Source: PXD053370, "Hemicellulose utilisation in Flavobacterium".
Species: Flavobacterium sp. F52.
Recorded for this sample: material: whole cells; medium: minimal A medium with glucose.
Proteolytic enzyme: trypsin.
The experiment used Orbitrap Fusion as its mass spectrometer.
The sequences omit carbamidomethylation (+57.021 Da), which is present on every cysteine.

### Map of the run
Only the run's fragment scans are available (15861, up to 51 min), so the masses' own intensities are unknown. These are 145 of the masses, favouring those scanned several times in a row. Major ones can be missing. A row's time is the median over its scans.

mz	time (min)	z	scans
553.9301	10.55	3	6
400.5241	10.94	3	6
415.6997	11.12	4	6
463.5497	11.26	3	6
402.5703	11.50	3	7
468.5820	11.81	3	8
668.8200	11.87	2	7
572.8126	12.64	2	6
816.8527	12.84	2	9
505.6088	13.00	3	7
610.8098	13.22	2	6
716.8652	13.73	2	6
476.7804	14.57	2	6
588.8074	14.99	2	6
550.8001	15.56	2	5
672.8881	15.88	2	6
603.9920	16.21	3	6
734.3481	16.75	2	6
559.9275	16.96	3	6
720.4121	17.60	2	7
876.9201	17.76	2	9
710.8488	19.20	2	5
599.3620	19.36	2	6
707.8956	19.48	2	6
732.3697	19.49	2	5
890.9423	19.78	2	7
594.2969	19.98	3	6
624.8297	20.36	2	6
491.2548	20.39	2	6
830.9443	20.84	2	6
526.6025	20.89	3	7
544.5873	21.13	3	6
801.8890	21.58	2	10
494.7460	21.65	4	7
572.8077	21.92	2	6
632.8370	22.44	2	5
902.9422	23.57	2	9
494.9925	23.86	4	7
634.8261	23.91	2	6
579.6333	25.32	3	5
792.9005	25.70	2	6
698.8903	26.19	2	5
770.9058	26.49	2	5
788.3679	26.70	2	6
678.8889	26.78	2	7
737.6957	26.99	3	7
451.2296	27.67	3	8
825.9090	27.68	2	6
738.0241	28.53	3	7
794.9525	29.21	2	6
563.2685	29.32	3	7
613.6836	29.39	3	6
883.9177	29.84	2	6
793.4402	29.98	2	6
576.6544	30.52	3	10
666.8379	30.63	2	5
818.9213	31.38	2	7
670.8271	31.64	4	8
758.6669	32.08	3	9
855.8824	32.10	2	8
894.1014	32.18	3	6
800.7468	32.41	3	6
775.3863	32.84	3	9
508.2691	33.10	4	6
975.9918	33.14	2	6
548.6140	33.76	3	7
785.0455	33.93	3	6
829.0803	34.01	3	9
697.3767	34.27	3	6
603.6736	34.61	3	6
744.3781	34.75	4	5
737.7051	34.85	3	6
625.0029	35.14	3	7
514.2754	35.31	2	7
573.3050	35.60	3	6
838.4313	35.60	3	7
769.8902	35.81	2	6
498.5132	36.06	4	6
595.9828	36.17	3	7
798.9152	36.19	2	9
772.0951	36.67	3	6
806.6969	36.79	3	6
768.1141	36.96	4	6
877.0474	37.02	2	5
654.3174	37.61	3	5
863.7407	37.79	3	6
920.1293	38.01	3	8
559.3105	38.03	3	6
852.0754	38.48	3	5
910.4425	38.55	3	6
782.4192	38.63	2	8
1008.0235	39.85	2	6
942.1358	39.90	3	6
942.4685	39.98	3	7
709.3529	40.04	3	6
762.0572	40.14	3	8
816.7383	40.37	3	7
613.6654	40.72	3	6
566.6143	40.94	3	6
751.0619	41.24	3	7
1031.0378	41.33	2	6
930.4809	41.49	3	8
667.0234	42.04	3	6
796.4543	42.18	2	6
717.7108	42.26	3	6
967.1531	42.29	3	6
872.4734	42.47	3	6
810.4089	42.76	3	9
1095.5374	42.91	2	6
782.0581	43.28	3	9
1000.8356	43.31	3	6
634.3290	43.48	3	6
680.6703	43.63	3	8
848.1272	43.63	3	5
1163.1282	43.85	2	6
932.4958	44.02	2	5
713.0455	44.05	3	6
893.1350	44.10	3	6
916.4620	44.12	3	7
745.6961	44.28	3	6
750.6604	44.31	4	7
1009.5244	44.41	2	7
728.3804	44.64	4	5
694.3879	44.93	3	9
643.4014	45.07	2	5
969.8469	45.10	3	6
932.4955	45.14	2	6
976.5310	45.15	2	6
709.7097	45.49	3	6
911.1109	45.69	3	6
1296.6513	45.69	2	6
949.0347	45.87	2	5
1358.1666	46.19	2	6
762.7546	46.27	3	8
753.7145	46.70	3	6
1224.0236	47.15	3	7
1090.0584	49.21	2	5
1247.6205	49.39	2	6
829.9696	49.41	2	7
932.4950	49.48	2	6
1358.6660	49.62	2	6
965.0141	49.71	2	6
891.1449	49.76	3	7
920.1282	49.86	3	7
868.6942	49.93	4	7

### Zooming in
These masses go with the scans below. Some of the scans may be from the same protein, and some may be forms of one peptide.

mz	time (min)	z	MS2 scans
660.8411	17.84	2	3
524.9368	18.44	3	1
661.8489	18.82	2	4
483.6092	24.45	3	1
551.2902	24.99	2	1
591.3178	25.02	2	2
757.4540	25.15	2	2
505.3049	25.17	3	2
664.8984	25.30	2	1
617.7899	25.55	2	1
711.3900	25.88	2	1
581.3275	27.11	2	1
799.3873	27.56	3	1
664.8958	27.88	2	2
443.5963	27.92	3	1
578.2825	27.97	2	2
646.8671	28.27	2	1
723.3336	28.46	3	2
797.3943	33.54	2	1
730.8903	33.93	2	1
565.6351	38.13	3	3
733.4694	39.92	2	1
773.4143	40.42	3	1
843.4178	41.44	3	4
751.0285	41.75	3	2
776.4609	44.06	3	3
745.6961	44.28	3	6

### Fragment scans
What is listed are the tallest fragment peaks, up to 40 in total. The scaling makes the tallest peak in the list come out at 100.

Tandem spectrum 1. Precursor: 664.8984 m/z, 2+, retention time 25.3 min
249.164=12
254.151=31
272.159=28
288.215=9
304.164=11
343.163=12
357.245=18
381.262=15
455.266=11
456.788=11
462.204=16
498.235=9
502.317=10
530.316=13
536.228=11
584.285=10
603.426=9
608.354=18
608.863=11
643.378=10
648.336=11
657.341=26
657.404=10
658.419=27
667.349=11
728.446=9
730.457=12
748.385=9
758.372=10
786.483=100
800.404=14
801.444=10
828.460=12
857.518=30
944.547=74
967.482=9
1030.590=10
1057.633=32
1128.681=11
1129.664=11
Ions assigned:
786.483	y(7)
944.547	y(9)
1057.633	y(10)
254.151	b(3)-H2O
857.518	y(8)
272.159	b(3)
658.419	y(5)
608.354	y(12)++
800.404	b(9)
ID: LSALSAGAEIIRK
Confidence in the match: 99%
Source protein: 5-methyltetrahydropteroyltriglutamate--homocysteine methyltransferase (SAMN02927916_2785, A0ABY0LU14, Flavobacterium anhuiense)

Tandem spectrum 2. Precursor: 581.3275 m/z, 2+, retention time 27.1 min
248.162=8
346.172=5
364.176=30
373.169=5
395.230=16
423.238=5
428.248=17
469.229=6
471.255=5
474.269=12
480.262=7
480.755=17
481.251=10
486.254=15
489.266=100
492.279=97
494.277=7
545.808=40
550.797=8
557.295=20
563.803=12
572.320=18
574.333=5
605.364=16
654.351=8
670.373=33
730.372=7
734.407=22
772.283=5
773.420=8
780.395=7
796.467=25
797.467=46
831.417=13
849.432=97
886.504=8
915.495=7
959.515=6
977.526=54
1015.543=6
Ions assigned:
489.266	y(8)++
492.279	y(4)
849.432	y(7)
977.526	y(8)
545.808	y(9)++
670.373	b(6)
734.407	y(6)
557.295	b(5)
572.320	parent-H2O++
428.248	b(4)
480.755	y(8)-NH3++
605.364	y(5)
395.230	y(3)
486.254	internal LKDE
831.417	y(7)-H2O
474.269	y(4)-H2O
248.162	y(2)
480.262	y(8)-H2O++
1015.543	b(9)
959.515	y(8)-H2O
373.169	internal KDE
346.172	internal PFT
ID: ALKDEIPFTK
Confidence in the match: 99%
Source protein: Glutamate 5-kinase (proB, A0ABY0LRG5, Flavobacterium anhuiense)

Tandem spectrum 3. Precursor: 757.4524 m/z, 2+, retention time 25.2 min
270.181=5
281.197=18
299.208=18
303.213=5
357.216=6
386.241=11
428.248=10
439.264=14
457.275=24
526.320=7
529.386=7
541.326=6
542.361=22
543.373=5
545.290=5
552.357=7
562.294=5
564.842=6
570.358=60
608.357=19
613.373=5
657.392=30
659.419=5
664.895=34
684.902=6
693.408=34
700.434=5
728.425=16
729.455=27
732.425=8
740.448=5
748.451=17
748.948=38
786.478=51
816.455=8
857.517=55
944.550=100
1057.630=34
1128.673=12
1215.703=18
Relative to scan 1, the neutral mass is about 185.11 Da heavier. The peaks in common include scan 1's y(7), y(8), y(9), y(10) and y(12)++. Shifted by that mass: scan 1's b(3) to 457.275 (b(5) here).
Ions assigned:
944.550	y(9)
570.358	b(6)
857.517	y(8)
786.478	y(7)
748.948	parent-NH3++
664.895	y(13)++
1057.630	y(10)
657.392	b(7)
729.455	y(6)
457.275	b(5)
542.361	a(6)
608.357	y(12)++
1215.703	y(12)
299.208	b(3)
281.197	b(3)-H2O
748.451	parent-H2O++
728.425	b(8)
439.264	b(5)-H2O
1128.673	y(11)
386.241	b(4)
529.386	y(4)
552.357	b(6)-H2O
564.842	y(11)++
303.213	y(2)
700.434	a(8)
ID: GKLSALSAGAEIIRK
Confidence in the match: 99%
Source protein: 5-methyltetrahydropteroyltriglutamate--homocysteine methyltransferase (SAMN02927916_2785, A0ABY0LU14, Flavobacterium anhuiense)

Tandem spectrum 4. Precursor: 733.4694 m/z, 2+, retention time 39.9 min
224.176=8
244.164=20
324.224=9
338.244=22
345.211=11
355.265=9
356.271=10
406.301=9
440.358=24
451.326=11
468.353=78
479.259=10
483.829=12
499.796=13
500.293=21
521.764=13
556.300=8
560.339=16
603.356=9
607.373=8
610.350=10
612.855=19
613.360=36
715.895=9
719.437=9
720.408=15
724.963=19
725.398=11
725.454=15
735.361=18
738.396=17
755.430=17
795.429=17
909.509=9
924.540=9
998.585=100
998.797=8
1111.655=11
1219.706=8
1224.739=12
Ions assigned:
998.585	y(10)
468.353	b(4)
440.358	a(4)
338.244	b(3)-NH3
244.164	y(2)
724.963	parent-NH3++
499.796	y(10)++
1224.739	y(12)
1111.655	y(11)
451.326	b(4)-NH3
324.224	internal LLP
355.265	b(3)
224.176	b(2)-H2O
ID: KLLLPTSIVGSLPK
Confidence in the match: 75%
Other contenders: none of these 25%
Source protein: 5-methyltetrahydropteroyltriglutamate--homocysteine methyltransferase (SAMN02927916_2785, A0ABY0LU14, Flavobacterium anhuiense), if the peptide is right

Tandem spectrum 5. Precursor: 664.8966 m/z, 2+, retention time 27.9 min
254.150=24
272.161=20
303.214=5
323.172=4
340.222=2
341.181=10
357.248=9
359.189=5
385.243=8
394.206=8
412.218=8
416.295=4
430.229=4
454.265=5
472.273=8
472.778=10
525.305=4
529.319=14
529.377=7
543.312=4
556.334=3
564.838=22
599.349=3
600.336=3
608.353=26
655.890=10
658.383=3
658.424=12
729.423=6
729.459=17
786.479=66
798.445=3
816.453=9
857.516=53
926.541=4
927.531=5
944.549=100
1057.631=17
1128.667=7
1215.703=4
The same precursor as scan 1, but 3 min later. Shared peaks include that scan's b(3), y(5), y(7), y(8), y(9), y(10) and y(12)++.
Ions assigned:
944.549	y(9)
786.479	y(7)
857.516	y(8)
608.353	y(12)++
254.150	b(3)-H2O
564.838	y(11)++
272.161	b(3)
1057.631	y(10)
729.459	y(6)
529.319	y(10)++
658.424	y(5)
472.778	y(9)++
655.890	parent-H2O++
357.248	a(4)
472.273	b(5)
385.243	b(4)
1128.667	y(11)
529.377	y(4)
303.214	y(2)
454.265	b(5)-H2O
359.189	internal SALS
1215.703	y(12)
543.312	b(6)
416.295	y(3)
525.305	b(6)-H2O
926.541	y(9)-H2O
599.349	y(12)-H2O++
600.336	b(7)
ID: LSALSAGAEIIRK
Confidence in the match: 99%
Source protein: 5-methyltetrahydropteroyltriglutamate--homocysteine methyltransferase (SAMN02927916_2785, A0ABY0LU14, Flavobacterium anhuiense)

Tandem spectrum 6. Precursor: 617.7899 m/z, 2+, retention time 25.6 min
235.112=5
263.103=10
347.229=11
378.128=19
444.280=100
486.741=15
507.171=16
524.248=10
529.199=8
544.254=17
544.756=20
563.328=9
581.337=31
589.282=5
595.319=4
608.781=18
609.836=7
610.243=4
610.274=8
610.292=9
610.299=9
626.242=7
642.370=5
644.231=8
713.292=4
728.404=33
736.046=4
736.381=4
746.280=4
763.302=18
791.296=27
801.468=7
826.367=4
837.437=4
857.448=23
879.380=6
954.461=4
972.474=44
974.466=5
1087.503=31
Ions assigned:
444.280	y(4)
972.474	y(8)
728.404	y(6)
581.337	y(5)
1087.503	y(9)
791.296	b(6)
857.448	y(7)
544.756	y(9)++ isotope
378.128	b(3)
763.302	a(6)
608.781	parent-H2O++
544.254	y(9)++
507.171	b(4)
486.741	y(8)++
347.229	y(3)
263.103	b(2)
563.328	y(5)-H2O
529.199	internal DEFH
954.461	y(8)-H2O
ID: FDDEFHPSLK
Confidence in the match: 99%
Source protein: Peptidyl-prolyl cis-trans isomerase (NU08_2411, A0A444VY28, Flavobacterium anhuiense)

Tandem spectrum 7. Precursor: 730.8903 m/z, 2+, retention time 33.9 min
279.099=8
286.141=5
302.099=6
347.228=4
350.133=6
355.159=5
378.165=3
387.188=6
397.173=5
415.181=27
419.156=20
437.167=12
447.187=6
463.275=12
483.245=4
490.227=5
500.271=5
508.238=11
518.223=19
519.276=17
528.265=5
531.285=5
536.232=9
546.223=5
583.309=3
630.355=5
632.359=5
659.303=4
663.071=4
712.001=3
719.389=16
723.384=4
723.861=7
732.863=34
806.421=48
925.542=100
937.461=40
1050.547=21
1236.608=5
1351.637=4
Ions assigned:
925.542	y(9)
419.156	b(4)-H2O
518.223	b(5)-H2O
463.275	y(9)++
437.167	b(4)
508.238	a(5)
536.232	b(5)
279.099	b(2)
350.133	b(3)
630.355	y(6)
531.285	y(5)
286.141	internal VGE
ID: YDASVPVVVGEVAR
Confidence in the match: 90%
Source protein: 5-methyltetrahydropteroyltriglutamate--homocysteine methyltransferase (SAMN02927916_2785, A0ABY0LU14, Flavobacterium anhuiense)

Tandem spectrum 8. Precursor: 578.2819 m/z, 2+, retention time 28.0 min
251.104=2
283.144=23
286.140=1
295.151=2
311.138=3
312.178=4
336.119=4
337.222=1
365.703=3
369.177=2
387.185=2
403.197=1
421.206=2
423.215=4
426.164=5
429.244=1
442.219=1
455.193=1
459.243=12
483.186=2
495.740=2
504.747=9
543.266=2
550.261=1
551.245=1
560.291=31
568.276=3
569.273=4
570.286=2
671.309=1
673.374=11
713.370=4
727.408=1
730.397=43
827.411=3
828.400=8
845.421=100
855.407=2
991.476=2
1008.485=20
Ions assigned:
845.421	y(7)
730.397	y(6)
560.291	y(4)
283.144	a(2)
1008.485	y(8)
459.243	y(3)
673.374	y(5)
504.747	y(8)++
828.400	y(7)-NH3
426.164	b(3)
336.119	internal YDG
423.215	y(7)++
312.178	y(2)
713.370	y(6)-NH3
569.273	parent-H2O++
311.138	b(2)
827.411	y(7)-H2O
365.703	y(6)++
543.266	y(4)-NH3
483.186	b(4)
295.151	y(2)-NH3
387.185	internal DGLT
495.740	y(8)-H2O++
286.140	internal DGL
442.219	y(3)-NH3
455.193	a(4)
ID: FYDGLTFHR
Confidence in the match: 99%
Source protein: Peptidyl-prolyl cis-trans isomerase (NU08_2411, A0A444VY28, Flavobacterium anhuiense)

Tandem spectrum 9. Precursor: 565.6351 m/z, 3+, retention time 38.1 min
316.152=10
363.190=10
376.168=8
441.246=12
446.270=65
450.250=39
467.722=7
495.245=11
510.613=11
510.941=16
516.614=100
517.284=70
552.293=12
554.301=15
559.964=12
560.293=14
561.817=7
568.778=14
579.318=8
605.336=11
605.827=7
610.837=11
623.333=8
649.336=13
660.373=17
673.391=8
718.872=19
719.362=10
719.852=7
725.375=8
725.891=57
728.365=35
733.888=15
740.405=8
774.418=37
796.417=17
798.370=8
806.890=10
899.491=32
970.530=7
Ions assigned:
516.614	y(14)+++
446.270	y(4)
725.891	y(13)++
450.250	y(8)++
774.418	y(14)++
899.491	y(8)
660.373	y(12)++
796.417	b(7)
554.301	y(10)++
568.778	b(10)++
560.293	parent-NH3+++ isotope
559.964	parent-NH3+++
441.246	y(8)-H2O++
610.837	y(11)++
363.190	b(6)++
376.168	b(3)
673.391	y(6)
725.375	b(6)
970.530	y(9)
ID: FPMVLHAPENIGLTR
Confidence in the match: 99%
Source protein: Probable potassium transport system protein Kup (kup, A0A444W5D2, Flavobacterium anhuiense)

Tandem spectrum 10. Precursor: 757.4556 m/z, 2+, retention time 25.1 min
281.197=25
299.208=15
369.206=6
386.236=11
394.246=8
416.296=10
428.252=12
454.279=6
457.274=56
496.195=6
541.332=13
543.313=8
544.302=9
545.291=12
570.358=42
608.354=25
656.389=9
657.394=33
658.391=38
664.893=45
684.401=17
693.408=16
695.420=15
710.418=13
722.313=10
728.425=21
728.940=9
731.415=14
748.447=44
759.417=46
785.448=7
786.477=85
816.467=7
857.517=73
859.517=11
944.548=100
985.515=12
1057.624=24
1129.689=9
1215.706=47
Same precursor as scan 3 and at about the same time. Shared peaks include that scan's b(8), y(7), y(8), y(9), y(10), y(12), y(12)++ and y(13)++.
Ions assigned:
944.548	y(9)
786.477	y(7)
857.517	y(8)
457.274	b(5)
1215.706	y(12)
664.893	y(13)++
748.447	parent-H2O++
570.358	b(6)
657.394	b(7)
281.197	b(3)-H2O
608.354	y(12)++
1057.624	y(10)
728.425	b(8)
684.401	b(14)++
299.208	b(3)
710.418	b(8)-H2O
985.515	b(11)
386.236	b(4)
416.296	y(3)
656.389	y(13)-NH3++
728.940	y(14)++
785.448	b(9)
369.206	b(4)-NH3
ID: GKLSALSAGAEIIRK
Confidence in the match: 99%
Source protein: 5-methyltetrahydropteroyltriglutamate--homocysteine methyltransferase (SAMN02927916_2785, A0ABY0LU14, Flavobacterium anhuiense)

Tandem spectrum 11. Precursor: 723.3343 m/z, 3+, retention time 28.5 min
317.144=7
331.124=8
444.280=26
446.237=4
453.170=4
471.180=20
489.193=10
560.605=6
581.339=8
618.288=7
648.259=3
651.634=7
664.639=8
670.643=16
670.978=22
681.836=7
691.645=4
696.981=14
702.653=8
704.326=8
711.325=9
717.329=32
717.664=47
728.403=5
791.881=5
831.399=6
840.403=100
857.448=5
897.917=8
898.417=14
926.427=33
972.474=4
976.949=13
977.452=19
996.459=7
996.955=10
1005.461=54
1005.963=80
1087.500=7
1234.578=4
Against scan 6, this peptide measures about 933.42 Da heavier. Shared peaks include scan 6's y(4), y(5), y(6), y(7), y(8) and y(9).
Ions assigned:
840.403	y(14)++
1005.963	y(18)++ isotope
1005.461	y(18)++
717.664	parent-NH3+++
926.427	y(16)++
717.329	parent-H2O+++
444.280	y(4)
670.978	y(18)+++ isotope
471.180	b(6)-H2O
977.452	y(17)++ isotope
670.643	y(18)+++
898.417	y(15)++ isotope
976.949	y(17)++
996.955	y(18)-NH3++
489.193	b(6)
704.326	y(19)+++
897.917	y(15)++
331.124	internal GTGD
581.339	y(5)
681.836	y(11)++
651.634	y(17)+++
317.144	b(4)
996.459	y(18)-H2O++
1087.500	y(9)
831.399	y(14)-H2O++
728.403	y(6)
857.448	y(7)
791.881	y(13)++
446.237	internal PGYK
972.474	y(8)
1234.578	y(10)
ID: GTGTGDPGYKFDDEFHPSLK
Confidence in the match: 99%
Source protein: Peptidyl-prolyl cis-trans isomerase (NU08_2411, A0A444VY28, Flavobacterium anhuiense)

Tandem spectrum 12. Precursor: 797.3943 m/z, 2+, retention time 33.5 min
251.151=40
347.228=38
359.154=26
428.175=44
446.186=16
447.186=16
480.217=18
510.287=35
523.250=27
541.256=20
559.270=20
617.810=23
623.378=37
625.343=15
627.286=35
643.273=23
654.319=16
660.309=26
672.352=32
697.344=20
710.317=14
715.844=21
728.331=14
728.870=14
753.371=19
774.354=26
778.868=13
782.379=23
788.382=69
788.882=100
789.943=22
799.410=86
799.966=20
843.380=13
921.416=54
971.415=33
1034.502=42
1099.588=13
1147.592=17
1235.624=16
Ions assigned:
788.882	parent-NH3++
788.382	parent-H2O++
251.151	b(2)
347.228	y(3)
623.378	y(5)
510.287	y(4)
627.286	b(5)
971.415	b(8)
715.844	b(12)-NH3++
480.217	b(4)
728.331	b(6)
728.870	y(12)++
710.317	b(6)-H2O
ID: HLDNFTNELYSIK
Confidence in the match: 99%
Source protein: Glucose-1-phosphate adenylyltransferase (NU08_2372, A0A444VZ66, Flavobacterium anhuiense)

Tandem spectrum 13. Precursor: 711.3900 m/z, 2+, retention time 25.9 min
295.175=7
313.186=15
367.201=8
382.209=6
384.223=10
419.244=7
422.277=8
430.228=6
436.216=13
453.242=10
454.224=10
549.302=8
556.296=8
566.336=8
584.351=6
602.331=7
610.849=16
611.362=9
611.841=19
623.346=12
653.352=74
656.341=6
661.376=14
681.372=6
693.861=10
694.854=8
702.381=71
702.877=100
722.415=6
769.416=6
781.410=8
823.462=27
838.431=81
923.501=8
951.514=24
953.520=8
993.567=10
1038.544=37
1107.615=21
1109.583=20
Ions assigned:
702.877	parent-NH3++
838.431	y(7)
653.352	y(5)
702.381	parent-H2O++
1038.544	y(9)
951.514	y(8)
1109.583	y(10)
611.841	y(11)++
313.186	b(3)
623.346	b(7)-H2O
453.242	b(5)-H2O
454.224	b(5)-NH3
384.223	b(4)
781.410	y(6)
556.296	y(4)
419.244	y(3)
295.175	b(3)-H2O
769.416	b(8)
ID: QALASIGQPHLMR
Confidence in the match: 90%
Source protein: Glutamate 5-kinase (proB, A0ABY0LRG5, Flavobacterium anhuiense)

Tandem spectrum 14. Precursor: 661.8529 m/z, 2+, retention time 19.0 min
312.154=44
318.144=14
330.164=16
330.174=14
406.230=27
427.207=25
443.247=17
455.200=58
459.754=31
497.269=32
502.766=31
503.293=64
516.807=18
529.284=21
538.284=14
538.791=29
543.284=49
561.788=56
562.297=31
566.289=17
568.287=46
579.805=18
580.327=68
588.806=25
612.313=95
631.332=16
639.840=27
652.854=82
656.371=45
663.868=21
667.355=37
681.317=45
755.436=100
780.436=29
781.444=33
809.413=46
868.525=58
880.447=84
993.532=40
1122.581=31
Ions assigned:
612.313	y(10)++
880.447	y(7)
561.788	y(9)++
809.413	y(6)
681.317	y(5)
312.154	b(3)-H2O
993.532	y(8)
497.269	y(8)++
1122.581	y(9)
566.289	y(4)
443.247	b(4)
330.164	b(3)
ID: VTEIAKDDIYR
Confidence in the match: 90%
Source protein: Probable potassium transport system protein Kup (kup, A0A444W5D2, Flavobacterium anhuiense)

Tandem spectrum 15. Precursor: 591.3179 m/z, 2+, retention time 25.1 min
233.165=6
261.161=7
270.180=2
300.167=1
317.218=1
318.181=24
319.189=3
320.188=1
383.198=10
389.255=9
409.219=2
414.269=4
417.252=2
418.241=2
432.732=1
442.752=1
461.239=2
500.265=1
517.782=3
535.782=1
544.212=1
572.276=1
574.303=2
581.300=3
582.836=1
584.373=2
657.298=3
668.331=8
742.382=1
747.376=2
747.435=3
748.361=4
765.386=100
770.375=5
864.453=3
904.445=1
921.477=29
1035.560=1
Ions assigned:
765.386	y(6)
921.477	y(8)
318.181	b(3)
383.198	y(6)++
389.255	a(4)
668.331	y(5)
261.161	b(2)
233.165	a(2)
748.361	y(6)-NH3
581.300	y(4)
517.782	y(9)++
864.453	y(7)
418.241	y(3)
461.239	y(8)++
417.252	b(4)
747.376	y(6)-H2O
270.180	internal LGV
904.445	y(8)-NH3
432.732	y(7)++
300.167	b(3)-H2O
ID: FLGVPSYKDR
Confidence in the match: 99%
Source protein: Quinol:cytochrome c oxidoreductase monoheme cytochrome subunit (SAMN02927916_0281, A0ABY0L541, Flavobacterium anhuiense)

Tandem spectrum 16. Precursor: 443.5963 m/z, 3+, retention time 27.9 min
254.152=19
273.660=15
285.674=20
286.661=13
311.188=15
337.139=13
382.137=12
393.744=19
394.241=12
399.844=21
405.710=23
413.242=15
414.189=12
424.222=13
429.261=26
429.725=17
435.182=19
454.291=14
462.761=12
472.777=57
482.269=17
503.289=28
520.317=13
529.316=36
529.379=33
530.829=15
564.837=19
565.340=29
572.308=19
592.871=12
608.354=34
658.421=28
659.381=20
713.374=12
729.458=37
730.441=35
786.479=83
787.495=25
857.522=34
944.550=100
Same neutral mass as scan 5, at another charge and at about the same time. Shared peaks include that scan's y(6), y(7), y(8), y(9), y(9)++, y(10)++, y(11)++ and y(12)++.
Ions assigned:
944.550	y(9)
786.479	y(7)
472.777	y(9)++
729.458	y(6)
529.316	y(10)++
608.354	y(12)++
857.522	y(8)
529.379	y(4)
658.421	y(5)
429.261	y(8)++
564.837	y(11)++
393.744	y(7)++
520.317	y(10)-H2O++
ID: LSALSAGAEIIRK
Confidence in the match: 90%
Source protein: 5-methyltetrahydropteroyltriglutamate--homocysteine methyltransferase (SAMN02927916_2785, A0ABY0LU14, Flavobacterium anhuiense)

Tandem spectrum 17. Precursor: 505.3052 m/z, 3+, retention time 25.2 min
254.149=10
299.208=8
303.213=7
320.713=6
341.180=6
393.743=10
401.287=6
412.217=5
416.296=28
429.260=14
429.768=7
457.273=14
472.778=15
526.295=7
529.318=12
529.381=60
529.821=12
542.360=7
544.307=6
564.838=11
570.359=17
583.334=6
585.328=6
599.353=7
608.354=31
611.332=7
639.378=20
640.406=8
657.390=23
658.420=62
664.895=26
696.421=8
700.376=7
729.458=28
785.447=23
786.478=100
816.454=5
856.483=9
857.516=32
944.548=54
The same neutral mass as scan 10, in a different charge state and at about the same time. Recurring here: scan 10's b(7), b(9), y(3), y(7), y(8), y(9), y(12)++ and y(13)++.
Ions assigned:
786.478	y(7)
658.420	y(5)
529.381	y(4)
944.548	y(9)
857.516	y(8)
608.354	y(12)++
416.296	y(3)
729.458	y(6)
664.895	y(13)++
785.447	b(9)
657.390	b(7)
639.378	b(7)-H2O
570.359	b(6)
472.778	y(9)++
429.260	y(8)++
457.273	b(5)
529.821	y(10)++ isotope
529.318	y(10)++
564.838	y(11)++
393.743	y(7)++
856.483	b(10)
640.406	y(5)-H2O
299.208	b(3)
542.360	a(6)
303.213	y(2)
599.353	y(12)-H2O++
320.713	y(5)-H2O++
ID: GKLSALSAGAEIIRK
Confidence in the match: 99%
Source protein: 5-methyltetrahydropteroyltriglutamate--homocysteine methyltransferase (SAMN02927916_2785, A0ABY0LU14, Flavobacterium anhuiense)

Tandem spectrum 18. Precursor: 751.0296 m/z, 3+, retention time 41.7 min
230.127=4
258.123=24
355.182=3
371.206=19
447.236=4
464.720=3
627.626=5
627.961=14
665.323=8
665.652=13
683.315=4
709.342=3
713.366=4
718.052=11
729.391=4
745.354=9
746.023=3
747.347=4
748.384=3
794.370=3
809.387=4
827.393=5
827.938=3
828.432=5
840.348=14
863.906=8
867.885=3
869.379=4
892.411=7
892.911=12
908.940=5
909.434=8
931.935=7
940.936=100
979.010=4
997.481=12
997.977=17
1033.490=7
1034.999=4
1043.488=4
Ions assigned:
940.936	y(16)++
258.123	b(2)
371.206	b(3)
997.977	y(17)++ isotope
840.348	y(6)
665.652	y(17)+++ isotope
892.911	y(15)++ isotope
997.481	y(17)++
745.354	parent-NH3+++
665.323	y(17)+++
863.906	y(14)++
909.434	y(16)-CH4SO++ isotope
931.935	y(16)-H2O++
892.411	y(15)++
908.940	y(16)-CH4SO++
627.626	y(16)+++
230.127	a(2)
447.236	y(3)
ID: WALPGPLTM(+15.99)VDTLYDDHYK
Confidence in the match: 90%
Source protein: 5-methyltetrahydropteroyltriglutamate--homocysteine methyltransferase (SAMN02927916_2785, A0ABY0LU14, Flavobacterium anhuiense)

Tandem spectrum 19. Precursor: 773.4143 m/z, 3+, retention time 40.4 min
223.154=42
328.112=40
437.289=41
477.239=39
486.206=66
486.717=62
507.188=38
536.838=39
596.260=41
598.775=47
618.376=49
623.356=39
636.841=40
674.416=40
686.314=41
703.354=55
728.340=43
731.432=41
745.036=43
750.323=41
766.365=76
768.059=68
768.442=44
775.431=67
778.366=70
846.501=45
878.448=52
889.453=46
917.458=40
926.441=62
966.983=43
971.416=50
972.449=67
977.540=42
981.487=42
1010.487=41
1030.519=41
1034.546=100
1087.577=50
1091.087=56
Against scan 12, the neutral mass is about 724.45 Da heavier. Shared peaks include that scan's b(6) and b(8). Shifted by that mass, divided by the ion's charge: that scan's y(12)++ to 1091.087 (y(19)++ here).
Ions assigned:
1034.546	y(18)++
486.206	b(8)++
1091.087	y(19)++
971.416	b(8)
728.340	b(6)
223.154	a(2)
674.416	y(12)++
ID: HLDNFTNELYSIKDGIVVIK
Confidence in the match: 60%
Other contenders: none of these 40%
Source protein: Glucose-1-phosphate adenylyltransferase (NU08_2372, A0A444VZ66, Flavobacterium anhuiense), if the peptide is right

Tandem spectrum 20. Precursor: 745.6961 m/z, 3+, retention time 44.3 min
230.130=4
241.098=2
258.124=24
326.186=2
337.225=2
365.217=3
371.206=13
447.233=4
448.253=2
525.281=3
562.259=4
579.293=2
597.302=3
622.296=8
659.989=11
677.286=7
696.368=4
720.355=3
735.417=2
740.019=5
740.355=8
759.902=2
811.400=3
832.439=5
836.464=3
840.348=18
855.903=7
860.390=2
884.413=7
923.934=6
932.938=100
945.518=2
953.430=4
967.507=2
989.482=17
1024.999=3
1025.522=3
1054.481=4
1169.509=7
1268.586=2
Against scan 18, this peptide measures about 16.00 Da lighter. Recurring here: that scan's b(2), b(3), y(3) and y(6). Moved by the same mass, divided by the ion's charge: that scan's y(14)++ to 855.903, y(15)++ to 884.413, y(16)++ to 932.938, y(16)+++ to 622.296, y(17)++ to 989.482.
Ions assigned:
932.938	y(16)++
258.124	b(2)
840.348	y(6)
989.482	y(17)++
371.206	b(3)
659.989	y(17)+++
622.296	y(16)+++
740.355	parent-NH3+++ isotope
884.413	y(15)++
1169.509	y(9)
677.286	y(5)
855.903	y(14)++
923.934	y(16)-H2O++
740.019	parent-NH3+++
230.130	a(2)
562.259	y(4)
1054.481	y(8)
953.430	y(7)
447.233	y(3)
525.281	b(5)
836.464	b(8)
365.217	internal LPGP
597.302	internal PGPLTM
1024.999	y(18)++
967.507	b(9)
735.417	b(7)
1268.586	y(10)
ID: WALPGPLTMVDTLYDDHYK
Confidence in the match: 99%
Source protein: 5-methyltetrahydropteroyltriglutamate--homocysteine methyltransferase (SAMN02927916_2785, A0ABY0LU14, Flavobacterium anhuiense)

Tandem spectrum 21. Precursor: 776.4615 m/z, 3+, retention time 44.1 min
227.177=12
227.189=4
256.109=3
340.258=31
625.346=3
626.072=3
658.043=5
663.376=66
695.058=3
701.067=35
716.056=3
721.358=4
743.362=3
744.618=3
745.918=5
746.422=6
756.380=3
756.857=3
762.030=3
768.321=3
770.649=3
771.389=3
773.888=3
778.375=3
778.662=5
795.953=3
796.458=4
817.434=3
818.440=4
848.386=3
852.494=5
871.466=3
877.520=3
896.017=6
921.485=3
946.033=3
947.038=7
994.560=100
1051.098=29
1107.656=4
Ions assigned:
994.560	y(19)++
663.376	y(19)+++
701.067	y(20)+++
340.258	b(3)
1051.098	y(20)++
227.177	b(2)
746.422	y(14)++ isotope
745.918	y(14)++
946.033	y(18)++
ID: LLLPTSIVGSLPKPAWLAPPEK
Confidence in the match: 60%
Other contenders: none of these 40%
Source protein: 5-methyltetrahydropteroyltriglutamate--homocysteine methyltransferase (SAMN02927916_2785, A0ABY0LU14, Flavobacterium anhuiense), if the peptide is right

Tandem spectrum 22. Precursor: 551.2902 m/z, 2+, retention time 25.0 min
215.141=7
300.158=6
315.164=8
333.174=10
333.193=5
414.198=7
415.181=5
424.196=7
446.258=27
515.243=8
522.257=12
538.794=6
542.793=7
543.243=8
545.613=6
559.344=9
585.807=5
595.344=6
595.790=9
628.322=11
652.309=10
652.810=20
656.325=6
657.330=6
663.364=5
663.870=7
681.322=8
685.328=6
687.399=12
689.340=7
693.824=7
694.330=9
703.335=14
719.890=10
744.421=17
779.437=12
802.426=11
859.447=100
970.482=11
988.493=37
Ions assigned:
859.447	y(8)
988.493	y(9)
446.258	y(4)
687.399	y(6)
802.426	y(7)
970.482	y(9)-H2O
333.174	y(3)
559.344	y(5)
315.164	y(3)-H2O
543.243	b(5)
515.243	a(5)
414.198	internal GDQL
215.141	a(2)
656.325	b(6)
300.158	b(3)
415.181	b(4)
ID: LEGDQLLEGK
Confidence in the match: 99%
Source protein: 5-methyltetrahydropteroyltriglutamate--homocysteine methyltransferase (SAMN02927916_2785, A0ABY0LU14, Flavobacterium anhuiense)

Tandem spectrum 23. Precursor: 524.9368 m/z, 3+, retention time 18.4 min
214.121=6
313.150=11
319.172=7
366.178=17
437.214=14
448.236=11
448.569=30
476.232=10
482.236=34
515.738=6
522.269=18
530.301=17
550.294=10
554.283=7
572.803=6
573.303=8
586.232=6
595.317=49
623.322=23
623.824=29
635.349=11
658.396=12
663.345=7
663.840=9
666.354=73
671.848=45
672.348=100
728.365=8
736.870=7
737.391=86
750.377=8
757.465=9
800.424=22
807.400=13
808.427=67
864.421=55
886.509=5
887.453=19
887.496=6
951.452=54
Ions assigned: nothing assigned
ID: unidentified

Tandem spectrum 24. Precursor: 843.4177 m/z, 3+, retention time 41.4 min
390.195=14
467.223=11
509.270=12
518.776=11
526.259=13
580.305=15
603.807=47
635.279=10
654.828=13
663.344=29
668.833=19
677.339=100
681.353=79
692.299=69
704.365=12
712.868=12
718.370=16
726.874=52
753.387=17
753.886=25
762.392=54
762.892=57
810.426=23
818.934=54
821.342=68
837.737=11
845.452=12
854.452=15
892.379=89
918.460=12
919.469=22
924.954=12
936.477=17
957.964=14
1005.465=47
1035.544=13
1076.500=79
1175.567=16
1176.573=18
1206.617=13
Ions assigned:
677.339	b(13)++
892.379	y(8)
681.353	b(6)
1076.500	y(10)
692.299	y(6)
821.342	y(7)
762.892	b(15)++ isotope
762.392	b(15)++
818.934	b(16)++
726.874	b(14)++
603.807	b(12)++
1005.465	y(9)
663.344	b(6)-H2O
753.886	b(15)-NH3++
810.426	b(16)-NH3++
668.833	b(13)-NH3++
1176.573	y(11) isotope
936.477	b(9)
753.387	b(15)-H2O++
1175.567	y(11)
854.452	b(17)++
580.305	b(5)
390.195	y(3)
1206.617	b(12)
1035.544	b(10)
526.259	internal PGTVGN
918.460	b(9)-H2O
509.270	b(10)-H2O++
845.452	b(17)-H2O++
467.223	b(4)
837.737	parent-NH3+++
635.279	y(5)
ID: LTHDLTPGTVGNFVALAEGNMENK
Confidence in the match: 99%
Source protein: Peptidyl-prolyl cis-trans isomerase (NU08_2411, A0A444VY28, Flavobacterium anhuiense)

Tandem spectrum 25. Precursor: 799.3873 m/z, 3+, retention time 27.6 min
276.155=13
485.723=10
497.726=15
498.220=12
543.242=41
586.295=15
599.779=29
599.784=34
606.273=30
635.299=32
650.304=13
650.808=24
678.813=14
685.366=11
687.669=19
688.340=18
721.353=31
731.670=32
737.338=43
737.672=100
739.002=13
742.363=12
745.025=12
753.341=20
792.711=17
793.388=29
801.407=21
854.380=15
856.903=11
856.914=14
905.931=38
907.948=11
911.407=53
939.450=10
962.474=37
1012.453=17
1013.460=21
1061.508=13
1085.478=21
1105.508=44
Ions assigned:
905.931	y(15)++
962.474	y(16)++
721.353	y(18)+++
793.388	parent-H2O+++
687.669	y(17)+++
586.295	b(5)
650.304	y(11)-NH3++
276.155	y(2)
685.366	b(6)
ID: YATHLVYMTNANRVDELEEK
Confidence in the match: 60%
Other contenders: none of these 40%
Source protein: Probable potassium transport system protein Kup (kup, A0A444W5D2, Flavobacterium anhuiense), if the peptide is right

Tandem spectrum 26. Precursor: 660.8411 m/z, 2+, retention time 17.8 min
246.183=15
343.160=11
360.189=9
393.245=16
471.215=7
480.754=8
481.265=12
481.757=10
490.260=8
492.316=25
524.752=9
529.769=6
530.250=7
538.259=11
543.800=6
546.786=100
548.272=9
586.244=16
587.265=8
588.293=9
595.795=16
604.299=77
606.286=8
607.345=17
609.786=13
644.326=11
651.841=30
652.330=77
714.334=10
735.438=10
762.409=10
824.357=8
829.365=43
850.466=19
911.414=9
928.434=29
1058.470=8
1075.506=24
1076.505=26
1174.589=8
Ions assigned:
546.786	y(9)++
604.299	y(10)++
652.330	parent-NH3++
829.365	b(7)
651.841	parent-H2O++
928.434	b(8)
1076.505	b(9) isotope
492.316	y(4)
1075.506	b(9)
850.466	y(7)
607.345	y(5)
586.244	b(5)
393.245	y(3)
595.795	y(10)-NH3++
246.183	y(2)
343.160	b(3)
538.259	b(9)++
735.438	y(6)
714.334	b(6)
911.414	b(8)-NH3
1058.470	b(9)-NH3
480.754	y(8)-H2O++
471.215	b(4)
ID: LDNQDKDVFVK
Confidence in the match: 99%
Source protein: Glutamate 5-kinase (proB, A0ABY0LRG5, Flavobacterium anhuiense)

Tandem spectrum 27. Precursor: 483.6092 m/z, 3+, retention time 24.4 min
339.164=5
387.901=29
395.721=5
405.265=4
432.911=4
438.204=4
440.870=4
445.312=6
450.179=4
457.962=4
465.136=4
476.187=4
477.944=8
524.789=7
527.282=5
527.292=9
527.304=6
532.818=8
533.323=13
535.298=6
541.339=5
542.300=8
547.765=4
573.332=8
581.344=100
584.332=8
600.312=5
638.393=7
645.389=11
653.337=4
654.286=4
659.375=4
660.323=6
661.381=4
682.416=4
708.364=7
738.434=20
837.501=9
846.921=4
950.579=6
Ions assigned:
581.344	y(10)++
387.901	y(10)+++
738.434	y(6)
837.501	y(7)
532.818	y(9)++
950.579	y(8)
ID: SSIPNLVGQIHKR
Confidence in the match: 90%
Source protein: Deoxynucleoside kinase (NU08_1081, A0A444W338, Flavobacterium anhuiense)

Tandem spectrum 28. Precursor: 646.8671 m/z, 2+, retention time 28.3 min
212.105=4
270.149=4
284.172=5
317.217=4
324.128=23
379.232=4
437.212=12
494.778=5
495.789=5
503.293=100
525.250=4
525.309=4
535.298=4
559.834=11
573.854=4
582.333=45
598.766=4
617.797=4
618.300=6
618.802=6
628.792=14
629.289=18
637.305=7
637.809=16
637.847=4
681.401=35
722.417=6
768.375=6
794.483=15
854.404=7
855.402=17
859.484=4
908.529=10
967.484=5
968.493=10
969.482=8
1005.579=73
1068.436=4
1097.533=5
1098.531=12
Against scan 27, this peptide measures about 156.09 Da lighter. Shifted by that mass, divided by the ion's charge: that scan's y(7) to 681.401 (y(6) here), y(8) to 794.483 (y(7) here), y(10)++ to 503.293 (y(9)++ here).
Ions assigned:
503.293	y(9)++
1005.579	y(9)
582.333	y(5)
681.401	y(6)
794.483	y(7)
559.834	y(10)++
908.529	y(8)
284.172	y(2)
494.778	y(9)-NH3++
525.309	y(4)
ID: SSIPNLVGQIHK
Confidence in the match: 99%
Source protein: Deoxynucleoside kinase (NU08_1081, A0A444W338, Flavobacterium anhuiense)

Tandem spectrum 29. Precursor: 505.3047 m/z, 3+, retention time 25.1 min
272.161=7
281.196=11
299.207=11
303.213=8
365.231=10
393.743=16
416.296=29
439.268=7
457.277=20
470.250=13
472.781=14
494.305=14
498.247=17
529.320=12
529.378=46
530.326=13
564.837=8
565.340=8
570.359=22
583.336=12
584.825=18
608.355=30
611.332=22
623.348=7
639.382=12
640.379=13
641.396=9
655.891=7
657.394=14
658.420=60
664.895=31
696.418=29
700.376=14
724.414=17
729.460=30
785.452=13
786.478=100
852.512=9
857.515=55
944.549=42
Same precursor as scan 17 and at about the same time. Shared peaks include that scan's y(7)++, y(8), y(9), y(9)++, y(10)++, y(11)++, y(12)++ and y(13)++.
Ions assigned:
786.478	y(7)
658.420	y(5)
857.515	y(8)
529.378	y(4)
944.549	y(9)
664.895	y(13)++
608.355	y(12)++
729.460	y(6)
416.296	y(3)
570.359	b(6)
457.277	b(5)
393.743	y(7)++
657.394	b(7)
472.781	y(9)++
785.452	b(9)
529.320	y(10)++
639.382	b(7)-H2O
299.207	b(3)
281.196	b(3)-H2O
365.231	y(6)++
641.396	y(5)-NH3
565.340	y(11)++ isotope
303.213	y(2)
564.837	y(11)++
655.891	y(13)-H2O++
272.161	internal LSA
439.268	b(5)-H2O
ID: GKLSALSAGAEIIRK
Confidence in the match: 99%
Source protein: 5-methyltetrahydropteroyltriglutamate--homocysteine methyltransferase (SAMN02927916_2785, A0ABY0LU14, Flavobacterium anhuiense)

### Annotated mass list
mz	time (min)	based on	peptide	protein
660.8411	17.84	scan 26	LDNQDKDVFVK	proB
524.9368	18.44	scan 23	unknown	-
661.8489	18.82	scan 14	VTEIAKDDIYR	kup
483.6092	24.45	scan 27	SSIPNLVGQIHKR	Deoxynucleoside kinase (A0A444W338)
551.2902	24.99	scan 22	LEGDQLLEGK	5-methyltetrahydropteroyltriglutamate--homocysteine methyltransferase (A0ABY0LU14)
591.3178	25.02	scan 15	FLGVPSYKDR	Quinol:cytochrome c oxidoreductase monoheme cytochrome subunit (A0ABY0L541)
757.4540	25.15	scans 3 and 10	GKLSALSAGAEIIRK	5-methyltetrahydropteroyltriglutamate--homocysteine methyltransferase (A0ABY0LU14)
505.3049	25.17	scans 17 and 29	GKLSALSAGAEIIRK	5-methyltetrahydropteroyltriglutamate--homocysteine methyltransferase (A0ABY0LU14)
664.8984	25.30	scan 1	LSALSAGAEIIRK	5-methyltetrahydropteroyltriglutamate--homocysteine methyltransferase (A0ABY0LU14)
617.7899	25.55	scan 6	FDDEFHPSLK	Peptidyl-prolyl cis-trans isomerase (A0A444VY28)
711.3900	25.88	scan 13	QALASIGQPHLMR	proB
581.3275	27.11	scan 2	ALKDEIPFTK	proB
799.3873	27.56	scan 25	YATHLVYMTNANRVDELEEK (uncertain)	kup, if the peptide is right
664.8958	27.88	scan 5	LSALSAGAEIIRK	5-methyltetrahydropteroyltriglutamate--homocysteine methyltransferase (A0ABY0LU14)
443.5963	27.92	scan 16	LSALSAGAEIIRK	5-methyltetrahydropteroyltriglutamate--homocysteine methyltransferase (A0ABY0LU14)
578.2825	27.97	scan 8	FYDGLTFHR	Peptidyl-prolyl cis-trans isomerase (A0A444VY28)
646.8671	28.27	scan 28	SSIPNLVGQIHK	Deoxynucleoside kinase (A0A444W338)
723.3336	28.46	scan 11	GTGTGDPGYKFDDEFHPSLK	Peptidyl-prolyl cis-trans isomerase (A0A444VY28)
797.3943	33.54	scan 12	HLDNFTNELYSIK	Glucose-1-phosphate adenylyltransferase (A0A444VZ66)
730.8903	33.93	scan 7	YDASVPVVVGEVAR	5-methyltetrahydropteroyltriglutamate--homocysteine methyltransferase (A0ABY0LU14)
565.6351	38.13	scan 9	FPMVLHAPENIGLTR	kup
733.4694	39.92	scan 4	KLLLPTSIVGSLPK (uncertain)	5-methyltetrahydropteroyltriglutamate--homocysteine methyltransferase (A0ABY0LU14), if the peptide is right
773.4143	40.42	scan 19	HLDNFTNELYSIKDGIVVIK (uncertain)	Glucose-1-phosphate adenylyltransferase (A0A444VZ66), if the peptide is right
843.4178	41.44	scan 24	LTHDLTPGTVGNFVALAEGNMENK	Peptidyl-prolyl cis-trans isomerase (A0A444VY28)
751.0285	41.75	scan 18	WALPGPLTM(+15.99)VDTLYDDHYK	5-methyltetrahydropteroyltriglutamate--homocysteine methyltransferase (A0ABY0LU14)
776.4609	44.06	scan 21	LLLPTSIVGSLPKPAWLAPPEK (uncertain)	5-methyltetrahydropteroyltriglutamate--homocysteine methyltransferase (A0ABY0LU14), if the peptide is right
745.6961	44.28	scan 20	WALPGPLTMVDTLYDDHYK	5-methyltetrahydropteroyltriglutamate--homocysteine methyltransferase (A0ABY0LU14)

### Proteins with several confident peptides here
- Scans 1, 3, 5, 7, 10, 16, 17, 18, 20, 22 and 29: 5 peptides of 5-methyltetrahydropteroyltriglutamate--homocysteine methyltransferase (SAMN02927916_2785, A0ABY0LU14, Flavobacterium anhuiense). These scans cover residues 32-41, 95-108, 130-148 and 325-339 of its 357 residues. Scans 4 and 21 may belong here too.
- Scans 2, 13 and 26: 3 peptides of Glutamate 5-kinase (proB, A0ABY0LRG5, Flavobacterium anhuiense). These scans cover residues 60-83 and 242-251 of its 253 residues.
- Scans 6, 8, 11 and 24: 4 peptides of Peptidyl-prolyl cis-trans isomerase (NU08_2411, A0A444VY28, Flavobacterium anhuiense). These scans cover residues 20-43, 51-59 and 73-92 of its 310 residues.
- Scans 9 and 14: 2 peptides of Probable potassium transport system protein Kup (kup, A0A444W5D2, Flavobacterium anhuiense). These scans cover residues 530-540 and 640-654 of its 657 residues. Scan 25 may belong here too.
- Scans 27 and 28: 2 peptides of Deoxynucleoside kinase (NU08_1081, A0A444W338, Flavobacterium anhuiense). These scans cover residues 128-140 of its 204 residues.